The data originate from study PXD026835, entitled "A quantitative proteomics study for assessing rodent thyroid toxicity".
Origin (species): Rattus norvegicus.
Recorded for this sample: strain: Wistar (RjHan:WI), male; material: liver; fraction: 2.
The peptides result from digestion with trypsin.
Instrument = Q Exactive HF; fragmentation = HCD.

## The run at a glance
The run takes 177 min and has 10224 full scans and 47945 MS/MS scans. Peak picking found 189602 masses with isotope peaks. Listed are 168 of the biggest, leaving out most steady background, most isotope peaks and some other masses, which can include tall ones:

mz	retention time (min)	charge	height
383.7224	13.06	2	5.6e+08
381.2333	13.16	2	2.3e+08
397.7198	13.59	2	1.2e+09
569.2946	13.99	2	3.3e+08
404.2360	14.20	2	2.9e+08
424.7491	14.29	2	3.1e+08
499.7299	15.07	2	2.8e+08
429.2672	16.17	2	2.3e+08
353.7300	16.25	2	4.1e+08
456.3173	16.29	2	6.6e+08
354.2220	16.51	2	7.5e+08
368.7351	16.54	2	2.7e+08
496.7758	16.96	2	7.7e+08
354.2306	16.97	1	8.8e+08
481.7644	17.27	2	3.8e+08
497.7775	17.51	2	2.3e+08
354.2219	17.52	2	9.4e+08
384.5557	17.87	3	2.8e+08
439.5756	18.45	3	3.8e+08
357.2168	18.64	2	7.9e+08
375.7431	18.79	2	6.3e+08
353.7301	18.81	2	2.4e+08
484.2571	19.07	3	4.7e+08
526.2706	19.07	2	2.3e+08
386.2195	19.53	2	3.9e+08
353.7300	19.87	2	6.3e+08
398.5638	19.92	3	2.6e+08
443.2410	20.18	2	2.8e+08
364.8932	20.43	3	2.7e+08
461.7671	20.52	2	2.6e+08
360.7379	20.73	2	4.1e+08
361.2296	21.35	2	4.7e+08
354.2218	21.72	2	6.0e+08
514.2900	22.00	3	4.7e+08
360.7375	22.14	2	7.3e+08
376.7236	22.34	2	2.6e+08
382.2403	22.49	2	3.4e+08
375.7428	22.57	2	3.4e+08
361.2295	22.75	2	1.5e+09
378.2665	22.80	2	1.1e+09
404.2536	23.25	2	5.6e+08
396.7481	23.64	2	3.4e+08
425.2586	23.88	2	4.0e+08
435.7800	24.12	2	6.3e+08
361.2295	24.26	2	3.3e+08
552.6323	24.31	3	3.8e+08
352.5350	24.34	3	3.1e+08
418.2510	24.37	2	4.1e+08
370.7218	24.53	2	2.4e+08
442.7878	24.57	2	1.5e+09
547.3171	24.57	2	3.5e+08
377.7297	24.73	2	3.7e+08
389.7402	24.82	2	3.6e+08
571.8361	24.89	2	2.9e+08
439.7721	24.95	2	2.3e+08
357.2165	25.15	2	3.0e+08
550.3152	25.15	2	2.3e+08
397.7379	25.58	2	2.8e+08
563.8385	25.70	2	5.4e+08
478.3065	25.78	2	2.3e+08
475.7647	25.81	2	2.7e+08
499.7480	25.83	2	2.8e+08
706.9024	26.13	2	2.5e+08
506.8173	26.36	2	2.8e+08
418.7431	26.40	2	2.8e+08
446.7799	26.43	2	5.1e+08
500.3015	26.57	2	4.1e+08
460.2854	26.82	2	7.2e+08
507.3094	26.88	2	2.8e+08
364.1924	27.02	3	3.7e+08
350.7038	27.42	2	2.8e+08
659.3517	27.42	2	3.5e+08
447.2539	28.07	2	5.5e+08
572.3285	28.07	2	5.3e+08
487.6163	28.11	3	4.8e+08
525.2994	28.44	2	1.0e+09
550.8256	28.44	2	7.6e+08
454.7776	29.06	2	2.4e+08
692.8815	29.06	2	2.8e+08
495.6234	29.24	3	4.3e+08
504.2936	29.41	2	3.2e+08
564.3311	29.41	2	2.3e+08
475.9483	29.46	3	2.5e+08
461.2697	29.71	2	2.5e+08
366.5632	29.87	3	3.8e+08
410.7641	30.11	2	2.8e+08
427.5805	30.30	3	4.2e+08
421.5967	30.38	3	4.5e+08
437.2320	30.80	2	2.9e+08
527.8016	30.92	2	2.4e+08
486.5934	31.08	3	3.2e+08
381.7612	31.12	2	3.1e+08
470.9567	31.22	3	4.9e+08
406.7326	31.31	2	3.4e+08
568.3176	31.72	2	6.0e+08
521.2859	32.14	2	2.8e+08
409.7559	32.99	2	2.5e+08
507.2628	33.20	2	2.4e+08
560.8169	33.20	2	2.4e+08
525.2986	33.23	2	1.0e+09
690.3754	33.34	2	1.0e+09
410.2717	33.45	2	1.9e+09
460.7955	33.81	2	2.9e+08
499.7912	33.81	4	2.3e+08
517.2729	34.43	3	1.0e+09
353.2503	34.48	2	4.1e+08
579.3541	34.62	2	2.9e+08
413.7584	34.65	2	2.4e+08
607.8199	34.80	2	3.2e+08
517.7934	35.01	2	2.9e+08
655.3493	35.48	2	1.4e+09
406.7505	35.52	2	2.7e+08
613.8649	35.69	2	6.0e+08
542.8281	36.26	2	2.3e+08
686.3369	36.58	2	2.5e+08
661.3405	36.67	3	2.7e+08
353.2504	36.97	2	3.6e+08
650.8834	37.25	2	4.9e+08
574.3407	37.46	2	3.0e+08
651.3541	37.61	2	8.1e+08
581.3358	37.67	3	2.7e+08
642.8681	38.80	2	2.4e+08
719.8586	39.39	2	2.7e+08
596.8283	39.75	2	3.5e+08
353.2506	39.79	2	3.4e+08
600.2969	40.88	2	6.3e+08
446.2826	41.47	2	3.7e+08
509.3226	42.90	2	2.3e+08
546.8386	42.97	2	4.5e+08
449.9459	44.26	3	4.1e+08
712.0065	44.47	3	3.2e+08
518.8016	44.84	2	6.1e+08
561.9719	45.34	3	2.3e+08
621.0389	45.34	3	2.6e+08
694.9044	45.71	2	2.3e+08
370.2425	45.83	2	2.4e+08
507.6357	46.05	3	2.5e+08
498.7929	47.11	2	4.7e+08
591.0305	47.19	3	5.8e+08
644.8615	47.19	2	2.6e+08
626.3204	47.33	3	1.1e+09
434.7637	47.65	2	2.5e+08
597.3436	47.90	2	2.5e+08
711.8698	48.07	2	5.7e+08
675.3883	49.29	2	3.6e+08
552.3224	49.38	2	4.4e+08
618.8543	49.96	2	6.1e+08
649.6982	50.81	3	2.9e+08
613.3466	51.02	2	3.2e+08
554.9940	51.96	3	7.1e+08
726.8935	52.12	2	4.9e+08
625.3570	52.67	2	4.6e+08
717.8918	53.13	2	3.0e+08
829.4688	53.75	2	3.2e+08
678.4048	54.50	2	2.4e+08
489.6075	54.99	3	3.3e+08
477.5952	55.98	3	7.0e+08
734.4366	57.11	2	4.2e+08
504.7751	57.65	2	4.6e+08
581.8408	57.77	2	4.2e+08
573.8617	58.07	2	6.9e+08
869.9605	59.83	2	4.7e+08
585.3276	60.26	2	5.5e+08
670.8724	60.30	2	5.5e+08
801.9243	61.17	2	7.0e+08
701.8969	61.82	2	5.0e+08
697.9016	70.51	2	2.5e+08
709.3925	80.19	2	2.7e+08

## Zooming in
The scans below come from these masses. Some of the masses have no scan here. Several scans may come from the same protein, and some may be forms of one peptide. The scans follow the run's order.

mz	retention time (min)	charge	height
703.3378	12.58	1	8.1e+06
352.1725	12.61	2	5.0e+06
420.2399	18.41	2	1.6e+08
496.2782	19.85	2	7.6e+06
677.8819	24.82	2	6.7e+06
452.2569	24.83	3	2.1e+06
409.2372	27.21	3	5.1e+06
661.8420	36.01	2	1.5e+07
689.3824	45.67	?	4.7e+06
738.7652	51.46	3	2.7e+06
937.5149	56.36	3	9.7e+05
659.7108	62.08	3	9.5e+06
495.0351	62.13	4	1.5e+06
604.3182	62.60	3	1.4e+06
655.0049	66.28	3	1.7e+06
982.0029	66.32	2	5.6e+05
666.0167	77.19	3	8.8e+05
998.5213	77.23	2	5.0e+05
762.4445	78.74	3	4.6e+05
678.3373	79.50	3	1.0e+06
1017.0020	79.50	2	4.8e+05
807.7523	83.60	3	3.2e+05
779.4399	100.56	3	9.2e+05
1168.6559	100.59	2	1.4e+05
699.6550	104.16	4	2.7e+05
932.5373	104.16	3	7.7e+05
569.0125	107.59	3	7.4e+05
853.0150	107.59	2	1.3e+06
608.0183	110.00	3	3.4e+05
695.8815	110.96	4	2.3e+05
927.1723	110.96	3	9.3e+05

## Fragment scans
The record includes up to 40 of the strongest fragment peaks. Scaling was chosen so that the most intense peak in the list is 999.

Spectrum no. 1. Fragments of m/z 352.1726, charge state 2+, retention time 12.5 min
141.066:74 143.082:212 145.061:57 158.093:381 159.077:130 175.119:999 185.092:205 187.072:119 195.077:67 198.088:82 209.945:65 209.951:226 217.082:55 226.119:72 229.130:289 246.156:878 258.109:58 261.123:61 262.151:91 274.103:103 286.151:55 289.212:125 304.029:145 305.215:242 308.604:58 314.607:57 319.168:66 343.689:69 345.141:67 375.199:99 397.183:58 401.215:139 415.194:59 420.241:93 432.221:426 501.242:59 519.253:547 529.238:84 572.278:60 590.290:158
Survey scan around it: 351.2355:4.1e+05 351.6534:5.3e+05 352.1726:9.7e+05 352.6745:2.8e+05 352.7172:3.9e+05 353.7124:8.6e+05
Peak labels: 175.119 y1, 246.156 y2, 375.199 y3, 432.221 y4, 519.253 y5, 590.290 y6, 185.092 b2, 158.093 y1-17, 229.130 y2-17, 415.194 y4-17, 501.242 y5-18, 572.278 y6-18, 141.066 int(AS-18), 145.061 int(SG), 159.077 int(AS), 187.072 int(GE), 258.109 int(GEA), 274.103 int(SGE), 345.141 int(ASGE)
Candidate: (+42.01)-AASGEAR
Estimated confidence: very strong, 98%
Source protein: Dihydropteridine reductase (Qdpr, P11348)

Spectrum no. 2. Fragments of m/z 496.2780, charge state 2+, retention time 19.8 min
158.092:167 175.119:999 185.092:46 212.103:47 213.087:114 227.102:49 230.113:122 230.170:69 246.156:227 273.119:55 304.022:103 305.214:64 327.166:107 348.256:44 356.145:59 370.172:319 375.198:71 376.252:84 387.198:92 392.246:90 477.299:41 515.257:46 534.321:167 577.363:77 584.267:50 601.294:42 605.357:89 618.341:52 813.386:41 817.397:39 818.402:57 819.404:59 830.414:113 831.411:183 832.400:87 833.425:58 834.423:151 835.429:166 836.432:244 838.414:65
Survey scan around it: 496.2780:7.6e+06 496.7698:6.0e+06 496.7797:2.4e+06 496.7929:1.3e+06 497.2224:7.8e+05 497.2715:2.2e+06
Peak labels: 175.119 y1, 387.198 y3, 515.257 y5, 376.252 b1, 477.299 b2, 534.321 b3, 605.357 b4, 158.092 y1-17, 273.119 y2-17, 370.172 y3-17, 348.256 a1, 577.363 a4, 185.092 int(PD-28), 212.103 int(TGA-18), 213.087 int(PD), 230.113 int(TGA), 327.166 int(TGAP), 305.214 whole tag
Candidate: (+304.21)-ATGAPDR
Estimated confidence: very strong, 99%
Source protein: Bifunctional glutamate/proline--tRNA ligase (Eprs1, A0A8I6GJ92)

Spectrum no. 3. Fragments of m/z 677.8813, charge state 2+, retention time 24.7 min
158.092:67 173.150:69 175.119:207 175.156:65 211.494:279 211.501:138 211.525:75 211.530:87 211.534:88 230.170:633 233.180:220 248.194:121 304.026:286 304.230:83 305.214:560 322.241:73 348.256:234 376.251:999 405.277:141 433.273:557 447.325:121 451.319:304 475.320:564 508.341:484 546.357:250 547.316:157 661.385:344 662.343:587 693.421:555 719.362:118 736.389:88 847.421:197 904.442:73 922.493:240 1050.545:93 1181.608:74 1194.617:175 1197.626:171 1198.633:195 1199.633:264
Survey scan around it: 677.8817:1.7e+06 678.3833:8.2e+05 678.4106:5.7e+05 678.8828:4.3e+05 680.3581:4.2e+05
Peak labels: 451.319 y1, 508.341 y2, 693.421 y4, 922.493 y6, 433.273 b1, 547.316 b2, 662.343 b3, 719.362 b4, 847.421 b5, 904.442 b6, 405.277 a1, 305.214 whole tag
Candidate: (+304.21)-QNDGQGK(+304.21)
Estimated confidence: very strong, 99%
Source protein: Bifunctional glutamate/proline--tRNA ligase (Eprs1, A0A8I6GJ92)

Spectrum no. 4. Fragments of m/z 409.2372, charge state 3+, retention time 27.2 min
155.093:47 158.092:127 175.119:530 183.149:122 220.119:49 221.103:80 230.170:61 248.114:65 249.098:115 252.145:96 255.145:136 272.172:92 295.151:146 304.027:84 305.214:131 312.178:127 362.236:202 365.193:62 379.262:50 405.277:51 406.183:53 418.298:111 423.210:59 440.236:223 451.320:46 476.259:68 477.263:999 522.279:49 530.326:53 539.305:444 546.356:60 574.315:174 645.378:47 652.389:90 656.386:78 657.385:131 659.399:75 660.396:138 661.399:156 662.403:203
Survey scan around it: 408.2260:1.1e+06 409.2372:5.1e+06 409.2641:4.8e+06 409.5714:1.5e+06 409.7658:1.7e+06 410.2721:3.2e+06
Peak labels: 175.119 y1, 312.178 y2, 440.236 y3, 539.305 y4, 652.389 y5, 362.236 b1, 477.263 b2, 574.315 b3, 158.092 y1-17, 295.151 y2-17, 423.210 y3-17, 522.279 y4-17, 365.193 int(VQH), 305.214 whole tag
Candidate: (+304.21)-GDPIVQHR
Estimated confidence: very strong, 99%
Source protein: Signal transducer and activator of transcription 3 (Stat3, P52631)

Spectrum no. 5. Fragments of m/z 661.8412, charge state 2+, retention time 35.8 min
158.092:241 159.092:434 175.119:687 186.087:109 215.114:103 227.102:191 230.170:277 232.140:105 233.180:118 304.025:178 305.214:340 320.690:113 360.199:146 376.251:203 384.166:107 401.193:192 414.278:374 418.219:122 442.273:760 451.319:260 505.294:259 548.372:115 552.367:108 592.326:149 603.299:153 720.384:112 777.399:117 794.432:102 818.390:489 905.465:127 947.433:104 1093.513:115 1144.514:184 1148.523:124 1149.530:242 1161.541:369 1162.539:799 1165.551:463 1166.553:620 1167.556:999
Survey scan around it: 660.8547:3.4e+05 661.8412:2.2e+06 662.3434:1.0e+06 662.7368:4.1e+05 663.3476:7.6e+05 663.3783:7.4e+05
Peak labels: 175.119 y1, 232.140 y2, 418.219 y3, 603.299 y5, 818.390 y7, 947.433 y8, 376.251 b1, 505.294 b2, 592.326 b3, 720.384 b4, 777.399 b5, 905.465 b6, 158.092 y1-17, 215.114 y2-17, 401.193 y3-17, 159.092 imm W, 305.214 whole tag
Candidate: (+304.21)-AESQGQWGR
Estimated confidence: very strong, 99%
Source protein: 7-dehydrocholesterol reductase (Dhcr7, Q9Z2Z8)

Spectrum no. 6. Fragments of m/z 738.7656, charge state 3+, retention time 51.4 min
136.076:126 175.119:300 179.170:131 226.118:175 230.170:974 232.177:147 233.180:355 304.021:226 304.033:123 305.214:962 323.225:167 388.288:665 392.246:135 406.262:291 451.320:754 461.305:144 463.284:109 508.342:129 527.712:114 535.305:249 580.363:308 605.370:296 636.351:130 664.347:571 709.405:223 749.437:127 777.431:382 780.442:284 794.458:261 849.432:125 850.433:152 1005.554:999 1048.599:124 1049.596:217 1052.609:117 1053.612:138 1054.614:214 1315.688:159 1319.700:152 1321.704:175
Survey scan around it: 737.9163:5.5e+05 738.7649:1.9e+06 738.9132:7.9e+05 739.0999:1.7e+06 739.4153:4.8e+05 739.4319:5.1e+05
Peak labels: 451.320 y1, 580.363 y2, 709.405 y3, 780.442 y4, 1005.554 y6, 406.262 b1, 535.305 b2, 664.347 b3, 777.431 b4, 605.370 b5^2, 636.351 a3, 749.437 a4, 305.214 whole tag
Candidate: (+304.21)-TEELK(+304.21)PQAEEK(+304.21)
Estimated confidence: very strong, 99%
Source protein: G3BP stress granule assembly factor 2 (G3bp2, A0ABK0L449)

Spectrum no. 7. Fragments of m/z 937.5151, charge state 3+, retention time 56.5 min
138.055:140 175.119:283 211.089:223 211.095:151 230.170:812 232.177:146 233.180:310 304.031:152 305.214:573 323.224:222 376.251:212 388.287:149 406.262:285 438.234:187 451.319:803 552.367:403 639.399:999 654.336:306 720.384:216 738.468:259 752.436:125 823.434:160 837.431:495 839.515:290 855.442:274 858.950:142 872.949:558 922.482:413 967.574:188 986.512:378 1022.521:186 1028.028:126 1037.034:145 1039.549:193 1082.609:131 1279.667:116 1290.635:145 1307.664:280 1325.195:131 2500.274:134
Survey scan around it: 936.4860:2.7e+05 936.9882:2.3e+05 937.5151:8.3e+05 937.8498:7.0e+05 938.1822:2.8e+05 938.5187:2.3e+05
Peak labels: 451.319 y1, 552.367 y2, 639.399 y3, 738.468 y4, 839.515 y5, 967.574 y6, 752.436 y12^2, 406.262 b1, 720.384 b4, 1039.549 b6, 1307.664 b9, 654.336 b9^2, 837.431 b13^2, 872.949 b14^2, 922.482 b15^2, 986.512 b16^2, 1037.034 b17^2, 1022.521 b6-17, 1290.635 b9-17, 1028.028 b17-18^2, 1279.667 a9, 438.234 int(PPTAA), 305.214 whole tag
Candidate: (+304.21)-TGQEYRPGNPPTAAVQTVSTK(+304.21)
Estimated confidence: very strong, 99%
Source protein: Bifunctional glutamate/proline--tRNA ligase (Eprs1, A0A8I6GJ92)

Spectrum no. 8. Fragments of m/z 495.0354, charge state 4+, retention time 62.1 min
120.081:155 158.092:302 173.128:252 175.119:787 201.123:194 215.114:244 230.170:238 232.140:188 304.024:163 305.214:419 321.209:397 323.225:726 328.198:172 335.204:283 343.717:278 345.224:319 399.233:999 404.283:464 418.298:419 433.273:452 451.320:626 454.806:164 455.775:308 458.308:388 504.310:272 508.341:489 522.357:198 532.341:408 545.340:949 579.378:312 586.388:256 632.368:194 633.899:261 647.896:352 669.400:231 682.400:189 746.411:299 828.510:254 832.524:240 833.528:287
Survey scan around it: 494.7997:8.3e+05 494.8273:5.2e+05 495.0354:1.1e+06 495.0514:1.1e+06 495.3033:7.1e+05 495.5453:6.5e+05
Peak labels: 451.320 y1, 508.341 y2, 579.378 y3, 433.273 b2, 532.341 b3, 669.400 b4, 335.204 b4^2, 399.233 b5^2, 455.775 b6^2, 305.214 whole tag
Candidate: (+304.21)-GAVHQLC(+57.02)QSLAGK(+304.21)
Estimated confidence: very strong, 99%
Source protein: Dihydropteridine reductase (Qdpr, P11348)

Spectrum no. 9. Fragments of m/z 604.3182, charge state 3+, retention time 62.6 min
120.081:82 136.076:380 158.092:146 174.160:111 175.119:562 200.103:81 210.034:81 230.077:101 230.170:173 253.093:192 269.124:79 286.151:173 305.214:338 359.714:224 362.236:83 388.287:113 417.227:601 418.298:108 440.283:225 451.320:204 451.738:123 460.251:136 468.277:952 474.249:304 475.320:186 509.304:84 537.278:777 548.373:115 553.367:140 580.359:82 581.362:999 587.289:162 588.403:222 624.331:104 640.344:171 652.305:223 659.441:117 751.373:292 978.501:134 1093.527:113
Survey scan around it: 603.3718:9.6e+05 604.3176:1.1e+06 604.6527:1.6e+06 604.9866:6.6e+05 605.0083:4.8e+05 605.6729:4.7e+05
Peak labels: 175.119 y1, 537.278 y4, 652.305 y5, 751.373 y6, 978.501 y8, 1093.527 y9, 468.277 b1, 581.362 b2, 359.714 b3^2, 417.227 b4^2, 474.249 b5^2, 158.092 y1-17, 286.151 y2-17, 440.283 a1, 553.367 a2, 200.103 int(AQ), 230.077 int(DN), 253.093 int(HD), 136.076 imm Y, 305.214 whole tag
Candidate: (+304.21)-YLHDNIVDYAQR
Estimated confidence: very strong, 99%
Source protein: 5-phosphohydroxy-L-lysine phospho-lyase (Phykpl, A0A8J8XD81)

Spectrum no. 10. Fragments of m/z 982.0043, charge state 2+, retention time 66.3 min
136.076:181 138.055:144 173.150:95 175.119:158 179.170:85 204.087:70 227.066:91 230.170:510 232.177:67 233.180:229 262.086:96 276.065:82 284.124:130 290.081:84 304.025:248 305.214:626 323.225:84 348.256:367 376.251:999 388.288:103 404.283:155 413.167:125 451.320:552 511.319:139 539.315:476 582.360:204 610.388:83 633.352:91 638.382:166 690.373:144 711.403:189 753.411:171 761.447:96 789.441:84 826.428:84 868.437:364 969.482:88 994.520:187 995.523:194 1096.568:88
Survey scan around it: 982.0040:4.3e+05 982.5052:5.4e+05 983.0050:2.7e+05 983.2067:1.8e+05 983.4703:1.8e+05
Peak labels: 451.320 y1, 582.360 y2, 711.403 y3, 826.428 y4, 994.520 y6, 376.251 b1, 539.315 b2, 638.382 b3, 753.411 b4, 868.437 b5, 969.482 b6, 348.256 a1, 511.319 a2, 610.388 a3, 284.124 int(PAD), 413.167 int(PADE), 136.076 imm Y, 305.214 whole tag, 995.523 y6 13C
Candidate: (+304.21)-AYVDDTPADEMK(+304.21)
Estimated confidence: very strong, 99%
Source protein: Bifunctional glutamate/proline--tRNA ligase (Eprs1, A0A8I6GJ92)

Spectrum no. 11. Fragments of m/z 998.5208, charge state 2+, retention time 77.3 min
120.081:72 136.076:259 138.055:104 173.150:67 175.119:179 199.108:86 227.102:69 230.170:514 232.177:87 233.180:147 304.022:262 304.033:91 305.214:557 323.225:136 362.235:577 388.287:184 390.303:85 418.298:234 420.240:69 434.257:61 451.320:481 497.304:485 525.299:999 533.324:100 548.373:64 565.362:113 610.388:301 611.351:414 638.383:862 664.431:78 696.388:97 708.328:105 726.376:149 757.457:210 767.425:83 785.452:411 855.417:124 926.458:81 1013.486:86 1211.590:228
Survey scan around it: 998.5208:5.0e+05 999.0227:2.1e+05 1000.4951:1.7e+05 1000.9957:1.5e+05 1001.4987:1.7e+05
Peak labels: 451.320 y1, 611.351 y2, 726.376 y3, 855.417 y4, 926.458 y5, 1013.486 y6, 1211.590 y8, 362.235 b1, 525.299 b2, 638.383 b3, 785.452 b4, 497.304 a2, 610.388 a3, 757.457 a4, 199.108 int(PT), 120.081 imm F, 136.076 imm Y, 305.214 whole tag
Candidate: (+304.21)-GYLFPTSAEDC(+57.02)K(+304.21)
Estimated confidence: very strong, 99%
Source protein: 7-dehydrocholesterol reductase (Dhcr7, Q9Z2Z8)

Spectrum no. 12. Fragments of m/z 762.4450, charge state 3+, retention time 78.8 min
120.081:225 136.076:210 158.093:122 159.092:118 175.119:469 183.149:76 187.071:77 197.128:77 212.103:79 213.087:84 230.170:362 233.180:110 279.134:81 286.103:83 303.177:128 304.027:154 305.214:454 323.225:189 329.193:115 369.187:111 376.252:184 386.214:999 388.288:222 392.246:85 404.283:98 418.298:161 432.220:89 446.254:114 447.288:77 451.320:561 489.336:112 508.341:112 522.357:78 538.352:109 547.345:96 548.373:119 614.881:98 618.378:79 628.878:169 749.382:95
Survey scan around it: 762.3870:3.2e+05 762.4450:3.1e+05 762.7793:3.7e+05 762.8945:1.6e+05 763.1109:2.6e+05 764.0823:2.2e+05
Peak labels: 175.119 y1, 329.193 y3, 386.214 y4, 418.298 b1, 547.345 b4^2, 628.878 b5^2, 158.093 y1-17, 369.187 y4-17, 212.103 int(GPG), 136.076 imm Y, 305.214 whole tag
Candidate: (+304.21)-LK(+304.21)ENYILLSTDGPGR selected as M+1
Estimated confidence: moderate, 80%
Source protein: 5-phosphohydroxy-L-lysine phospho-lyase (Phykpl, A0A8J8XD81), if the peptide is right

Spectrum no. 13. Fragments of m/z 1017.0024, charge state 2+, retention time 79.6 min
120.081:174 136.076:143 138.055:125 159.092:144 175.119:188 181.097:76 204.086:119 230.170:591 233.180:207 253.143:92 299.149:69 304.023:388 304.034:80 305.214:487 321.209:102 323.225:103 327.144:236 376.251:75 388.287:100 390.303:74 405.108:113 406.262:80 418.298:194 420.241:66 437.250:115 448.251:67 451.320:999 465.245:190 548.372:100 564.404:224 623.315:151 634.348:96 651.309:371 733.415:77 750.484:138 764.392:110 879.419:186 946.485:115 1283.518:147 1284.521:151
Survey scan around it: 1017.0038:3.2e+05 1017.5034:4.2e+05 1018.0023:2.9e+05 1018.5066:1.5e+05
Peak labels: 451.320 y1, 564.404 y2, 750.484 y3, 465.245 b1, 651.309 b3, 764.392 b4, 879.419 b5, 1283.518 b8, 437.250 a1, 623.315 a3, 405.108 int(DC(+57.02)E), 159.092 imm W, 305.214 whole tag, 1284.521 b8 13C
Candidate: (+304.21)-C(+57.02)GEIDC(+57.02)EDWIK(+304.21)
Estimated confidence: very strong, 99%
Source protein: Bifunctional glutamate/proline--tRNA ligase (Eprs1, A0A8I6GJ92)

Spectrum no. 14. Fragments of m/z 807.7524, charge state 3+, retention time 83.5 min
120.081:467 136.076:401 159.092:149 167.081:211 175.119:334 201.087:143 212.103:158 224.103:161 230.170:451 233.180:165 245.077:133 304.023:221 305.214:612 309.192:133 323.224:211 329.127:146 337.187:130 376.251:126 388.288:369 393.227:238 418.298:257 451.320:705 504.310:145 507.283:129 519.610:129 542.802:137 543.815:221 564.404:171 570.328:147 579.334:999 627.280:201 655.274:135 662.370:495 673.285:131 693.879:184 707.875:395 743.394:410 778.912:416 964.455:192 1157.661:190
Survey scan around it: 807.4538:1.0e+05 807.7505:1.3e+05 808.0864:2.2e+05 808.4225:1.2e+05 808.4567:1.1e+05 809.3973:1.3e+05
Peak labels: 543.815 b8^2, 1157.661 b9, 579.334 b9^2, 707.875 b11^2, 743.394 b12^2, 778.912 b13^2, 570.328 b9-18^2, 329.127 int(APC(+57.02)), 136.076 imm Y, 305.214 whole tag
Candidate: (+304.21)-ERPAAAVSAPC(+57.02)AAAEDAAILY
Estimated confidence: weak, 55%
Source protein: Bifunctional glutamate/proline--tRNA ligase (Eprs1, A0A8I6GJ92), if the peptide is right

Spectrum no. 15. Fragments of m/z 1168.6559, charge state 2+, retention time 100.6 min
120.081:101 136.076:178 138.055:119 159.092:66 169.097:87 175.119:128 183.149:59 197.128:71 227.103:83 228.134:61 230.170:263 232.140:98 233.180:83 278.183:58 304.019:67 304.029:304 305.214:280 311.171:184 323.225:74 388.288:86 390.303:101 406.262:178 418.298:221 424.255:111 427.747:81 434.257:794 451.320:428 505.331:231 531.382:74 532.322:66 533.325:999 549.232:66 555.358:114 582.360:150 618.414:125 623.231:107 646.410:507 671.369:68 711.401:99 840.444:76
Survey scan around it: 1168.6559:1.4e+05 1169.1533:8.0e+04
Peak labels: 451.320 y1, 582.360 y2, 711.401 y3, 840.444 y4, 434.257 b1, 533.325 b2, 646.410 b3, 406.262 a1, 505.331 a2, 618.414 a3, 197.128 int(PV), 228.134 int(NI), 311.171 int(PVN), 424.255 int(IPVN), 305.214 whole tag
Candidate: (+304.21)-EVIPVNILDAQEEMK(+304.21)
Estimated confidence: very strong, 99%
Source protein: Bifunctional glutamate/proline--tRNA ligase (Eprs1, A0A8I6GJ92)

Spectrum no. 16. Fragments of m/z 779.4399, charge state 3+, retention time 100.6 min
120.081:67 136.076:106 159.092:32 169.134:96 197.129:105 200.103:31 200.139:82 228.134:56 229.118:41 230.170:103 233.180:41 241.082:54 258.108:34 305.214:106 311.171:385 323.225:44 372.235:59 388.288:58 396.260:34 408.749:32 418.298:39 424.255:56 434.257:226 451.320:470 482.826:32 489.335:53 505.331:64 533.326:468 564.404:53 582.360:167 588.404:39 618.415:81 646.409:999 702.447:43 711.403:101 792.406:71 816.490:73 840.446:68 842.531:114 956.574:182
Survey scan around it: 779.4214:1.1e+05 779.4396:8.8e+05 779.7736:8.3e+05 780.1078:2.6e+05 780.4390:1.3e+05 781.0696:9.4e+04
Same neutral mass as scan 15, at another charge and at about the same time. Recurring here: scan 15's b1, b2, b3, y1, y2, y3 and y4.
Peak labels: 451.320 y1, 582.360 y2, 711.403 y3, 840.446 y4, 434.257 b1, 533.326 b2, 646.409 b3, 842.531 b5, 956.574 b6, 505.331 a2, 618.415 a3, 169.134 int(PV-28), 197.129 int(PV), 200.103 int(AQ), 200.139 int(NI-28), 228.134 int(NI), 229.118 int(LD), 258.108 int(QE), 311.171 int(PVN), 424.255 int(IPVN), 305.214 whole tag
Candidate: (+304.21)-EVIPVNILDAQEEMK(+304.21)
Estimated confidence: very strong, 99%
Source protein: Bifunctional glutamate/proline--tRNA ligase (Eprs1, A0A8I6GJ92)

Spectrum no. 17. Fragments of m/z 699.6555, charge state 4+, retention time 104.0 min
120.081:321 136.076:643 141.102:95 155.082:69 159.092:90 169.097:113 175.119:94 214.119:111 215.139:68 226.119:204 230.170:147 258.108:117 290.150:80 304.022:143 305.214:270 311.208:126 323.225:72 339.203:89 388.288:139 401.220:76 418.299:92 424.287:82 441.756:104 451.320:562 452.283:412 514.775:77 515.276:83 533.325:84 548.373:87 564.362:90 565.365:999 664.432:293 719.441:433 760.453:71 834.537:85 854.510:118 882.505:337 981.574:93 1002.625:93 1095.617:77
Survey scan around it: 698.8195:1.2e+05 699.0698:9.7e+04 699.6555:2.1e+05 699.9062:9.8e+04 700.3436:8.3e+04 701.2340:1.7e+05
Peak labels: 451.320 y1, 664.432 y3, 834.537 y5, 1002.625 y7, 452.283 b1, 565.365 b2, 719.441 b4, 882.505 b5, 981.574 b6, 1095.617 b8, 424.287 a1, 854.510 a5, 141.102 int(PA-28), 155.082 int(PG), 169.097 int(PA), 214.119 int(VN), 215.139 int(IT), 226.119 int(PAG), 258.108 int(QE), 339.203 int(PAGI), 120.081 imm F, 136.076 imm Y, 305.214 whole tag
Candidate: (+304.21)-FLPGYVGGVQEGAITPAGIVNK(+304.21)
Estimated confidence: strong, 90%
Source protein: 7-dehydrocholesterol reductase (Dhcr7, Q9Z2Z8)

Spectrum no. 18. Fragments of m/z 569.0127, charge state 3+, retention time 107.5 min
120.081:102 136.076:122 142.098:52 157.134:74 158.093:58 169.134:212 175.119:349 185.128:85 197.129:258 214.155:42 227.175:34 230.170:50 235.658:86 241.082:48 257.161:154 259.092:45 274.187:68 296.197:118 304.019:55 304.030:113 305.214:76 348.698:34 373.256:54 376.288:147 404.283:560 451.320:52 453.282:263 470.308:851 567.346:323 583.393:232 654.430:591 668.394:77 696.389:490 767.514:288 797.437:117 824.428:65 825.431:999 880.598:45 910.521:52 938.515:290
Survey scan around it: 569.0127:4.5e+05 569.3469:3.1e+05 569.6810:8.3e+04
Peak labels: 175.119 y1, 274.187 y2, 373.256 y3, 470.308 y4, 235.658 y4^2, 583.393 y5, 654.430 y6, 767.514 y7, 880.598 y8, 404.283 b1, 567.346 b2, 696.389 b3, 825.431 b4, 938.515 b5, 158.093 y1-17, 257.161 y2-17, 453.282 y4-17, 376.288 a1, 668.394 a3, 797.437 a4, 910.521 a5, 157.134 int(LA-28), 169.134 int(PV-28), 185.128 int(LA), 197.129 int(PV), 227.175 int(LL), 241.082 int(EE-18), 259.092 int(EE), 296.197 int(PVV), 136.076 imm Y, 305.214 whole tag
Candidate: (+304.21)-VYEELLAIPVVR
Estimated confidence: very strong, 99%
Source protein: Bifunctional glutamate/proline--tRNA ligase (Eprs1, A0A8I6GJ92)

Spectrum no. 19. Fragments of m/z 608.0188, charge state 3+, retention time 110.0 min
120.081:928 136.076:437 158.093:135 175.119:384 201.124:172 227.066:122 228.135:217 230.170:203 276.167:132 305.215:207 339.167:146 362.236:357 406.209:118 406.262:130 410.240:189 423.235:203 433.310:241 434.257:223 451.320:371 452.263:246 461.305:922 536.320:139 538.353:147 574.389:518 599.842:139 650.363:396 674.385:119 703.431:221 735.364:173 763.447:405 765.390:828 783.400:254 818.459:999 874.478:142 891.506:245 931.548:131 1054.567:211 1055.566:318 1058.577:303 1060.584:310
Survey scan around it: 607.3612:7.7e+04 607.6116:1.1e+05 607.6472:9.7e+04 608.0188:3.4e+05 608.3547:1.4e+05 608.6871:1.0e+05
Peak labels: 175.119 y1, 276.167 y2, 423.235 y3, 536.320 y4, 650.363 y5, 763.447 y6, 891.506 y7, 362.236 b1, 461.305 b2, 574.389 b3, 703.431 b4, 818.459 b5, 931.548 b6, 158.093 y1-17, 406.209 y3-17, 874.478 y7-17, 433.310 a2, 228.135 int(LN), 120.081 imm F, 305.215 whole tag
Candidate: (+304.21)-GVLEDIQLNLFTR
Estimated confidence: very strong, 99%
Source protein: Bifunctional glutamate/proline--tRNA ligase (Eprs1, A0A8I6GJ92)

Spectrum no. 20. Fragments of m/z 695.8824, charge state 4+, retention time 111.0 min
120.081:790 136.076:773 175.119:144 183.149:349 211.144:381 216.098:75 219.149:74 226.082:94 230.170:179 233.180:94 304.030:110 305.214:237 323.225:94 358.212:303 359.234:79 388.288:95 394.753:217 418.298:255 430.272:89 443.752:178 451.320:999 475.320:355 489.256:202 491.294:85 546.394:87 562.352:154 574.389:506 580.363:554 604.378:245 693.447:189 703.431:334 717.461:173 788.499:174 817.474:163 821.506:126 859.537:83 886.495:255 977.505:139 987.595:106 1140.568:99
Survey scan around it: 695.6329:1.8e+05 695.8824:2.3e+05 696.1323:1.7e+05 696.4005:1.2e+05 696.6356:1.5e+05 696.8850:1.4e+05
Peak labels: 451.320 y1, 580.363 y2, 693.447 y3, 821.506 y5, 418.298 b1, 475.320 b2, 574.389 b3, 703.431 b4, 817.474 b5, 977.505 b6, 1140.568 b7, 562.352 y2-18, 546.394 a3, 183.149 int(PI-28), 211.144 int(PI), 216.098 int(SQ), 358.212 int(FPI), 120.081 imm F, 136.076 imm Y, 305.214 whole tag
Candidate: (+304.21)-LGVENC(+57.02)YFPIFVSQGALEK(+304.21) selected as M+1
Estimated confidence: very strong, 99%
Source protein: Bifunctional glutamate/proline--tRNA ligase (Eprs1, A0A8I6GJ92)

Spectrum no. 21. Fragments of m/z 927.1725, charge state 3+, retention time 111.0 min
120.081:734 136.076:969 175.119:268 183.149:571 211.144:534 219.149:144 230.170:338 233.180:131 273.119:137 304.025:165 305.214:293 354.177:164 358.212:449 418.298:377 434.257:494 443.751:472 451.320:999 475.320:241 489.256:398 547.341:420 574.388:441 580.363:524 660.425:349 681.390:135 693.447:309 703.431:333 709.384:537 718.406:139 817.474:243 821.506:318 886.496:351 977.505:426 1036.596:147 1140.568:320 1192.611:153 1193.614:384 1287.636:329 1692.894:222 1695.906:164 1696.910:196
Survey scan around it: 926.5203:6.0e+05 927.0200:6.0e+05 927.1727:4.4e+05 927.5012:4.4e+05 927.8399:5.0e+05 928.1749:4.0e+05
Peak labels: 451.320 y1, 580.363 y2, 693.447 y3, 821.506 y5, 1036.596 y7, 418.298 b1, 475.320 b2, 574.388 b3, 703.431 b4, 817.474 b5, 977.505 b6, 1140.568 b7, 1287.636 b8, 183.149 int(PI-28), 211.144 int(PI), 273.119 int(SQG), 358.212 int(FPI), 120.081 imm F, 136.076 imm Y, 305.214 whole tag
Candidate: (+304.21)-LGVENC(+57.02)YFPIFVSQGALEK(+304.21)
Estimated confidence: very strong, 99%
Source protein: Bifunctional glutamate/proline--tRNA ligase (Eprs1, A0A8I6GJ92)

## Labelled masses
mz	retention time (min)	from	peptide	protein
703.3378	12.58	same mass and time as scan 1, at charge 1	(+42.01)-AASGEAR	Qdpr
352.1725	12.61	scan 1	(+42.01)-AASGEAR	Qdpr
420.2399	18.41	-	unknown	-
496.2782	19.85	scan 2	(+304.21)-ATGAPDR	Eprs1
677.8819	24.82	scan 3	(+304.21)-QNDGQGK(+304.21)	Eprs1
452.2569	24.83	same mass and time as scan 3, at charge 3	(+304.21)-QNDGQGK(+304.21)	Eprs1
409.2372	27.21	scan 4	(+304.21)-GDPIVQHR	Stat3
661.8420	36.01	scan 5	(+304.21)-AESQGQWGR	Dhcr7
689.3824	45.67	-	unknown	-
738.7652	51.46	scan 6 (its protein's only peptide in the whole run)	(+304.21)-TEELK(+304.21)PQAEEK(+304.21)	G3bp2 (rests on one peptide)
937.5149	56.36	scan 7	(+304.21)-TGQEYRPGNPPTAAVQTVSTK(+304.21)	Eprs1
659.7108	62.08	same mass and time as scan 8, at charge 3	(+304.21)-GAVHQLC(+57.02)QSLAGK(+304.21)	Qdpr
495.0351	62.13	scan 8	(+304.21)-GAVHQLC(+57.02)QSLAGK(+304.21)	Qdpr
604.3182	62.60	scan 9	(+304.21)-YLHDNIVDYAQR	Phykpl
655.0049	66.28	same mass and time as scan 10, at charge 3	(+304.21)-AYVDDTPADEMK(+304.21)	Eprs1
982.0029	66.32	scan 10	(+304.21)-AYVDDTPADEMK(+304.21)	Eprs1
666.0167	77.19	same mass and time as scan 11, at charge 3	(+304.21)-GYLFPTSAEDC(+57.02)K(+304.21)	Dhcr7
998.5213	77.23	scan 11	(+304.21)-GYLFPTSAEDC(+57.02)K(+304.21)	Dhcr7
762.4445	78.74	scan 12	(+304.21)-LK(+304.21)ENYILLSTDGPGR selected as M+1 (uncertain)	Phykpl, if the peptide is right
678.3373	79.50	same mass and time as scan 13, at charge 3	(+304.21)-C(+57.02)GEIDC(+57.02)EDWIK(+304.21)	Eprs1
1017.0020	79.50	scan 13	(+304.21)-C(+57.02)GEIDC(+57.02)EDWIK(+304.21)	Eprs1
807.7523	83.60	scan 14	(+304.21)-ERPAAAVSAPC(+57.02)AAAEDAAILY (uncertain)	Eprs1, if the peptide is right
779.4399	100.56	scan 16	(+304.21)-EVIPVNILDAQEEMK(+304.21)	Eprs1
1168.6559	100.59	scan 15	(+304.21)-EVIPVNILDAQEEMK(+304.21)	Eprs1
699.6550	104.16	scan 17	(+304.21)-FLPGYVGGVQEGAITPAGIVNK(+304.21)	Dhcr7
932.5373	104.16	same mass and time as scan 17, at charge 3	(+304.21)-FLPGYVGGVQEGAITPAGIVNK(+304.21)	Dhcr7
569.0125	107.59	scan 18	(+304.21)-VYEELLAIPVVR	Eprs1
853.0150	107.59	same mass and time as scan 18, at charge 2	(+304.21)-VYEELLAIPVVR	Eprs1
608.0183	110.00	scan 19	(+304.21)-GVLEDIQLNLFTR	Eprs1
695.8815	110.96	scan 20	(+304.21)-LGVENC(+57.02)YFPIFVSQGALEK(+304.21) selected as M+1	Eprs1
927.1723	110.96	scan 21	(+304.21)-LGVENC(+57.02)YFPIFVSQGALEK(+304.21)	Eprs1

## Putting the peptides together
- Scans 1 and 8: 2 peptides of Dihydropteridine reductase (Qdpr, P11348). These scans cover residues 2-8 and 152-164 of its 241 residues.
- Scans 2, 3, 7, 10, 13, 15, 16, 18, 19, 20 and 21: 9 peptides of Bifunctional glutamate/proline--tRNA ligase (Eprs1, A0A8I6GJ92). These scans cover residues 174-180, 289-300, 521-535, 802-822, 988-994, 1078-1096, 1203-1214, 1410-1422 and 1455-1465 of its 1519 residues. Scan 14 may belong here too.
- Scans 5, 11 and 17: 3 peptides of 7-dehydrocholesterol reductase (Dhcr7, Q9Z2Z8). These scans cover residues 19-27, 117-138 and 195-206 of its 471 residues.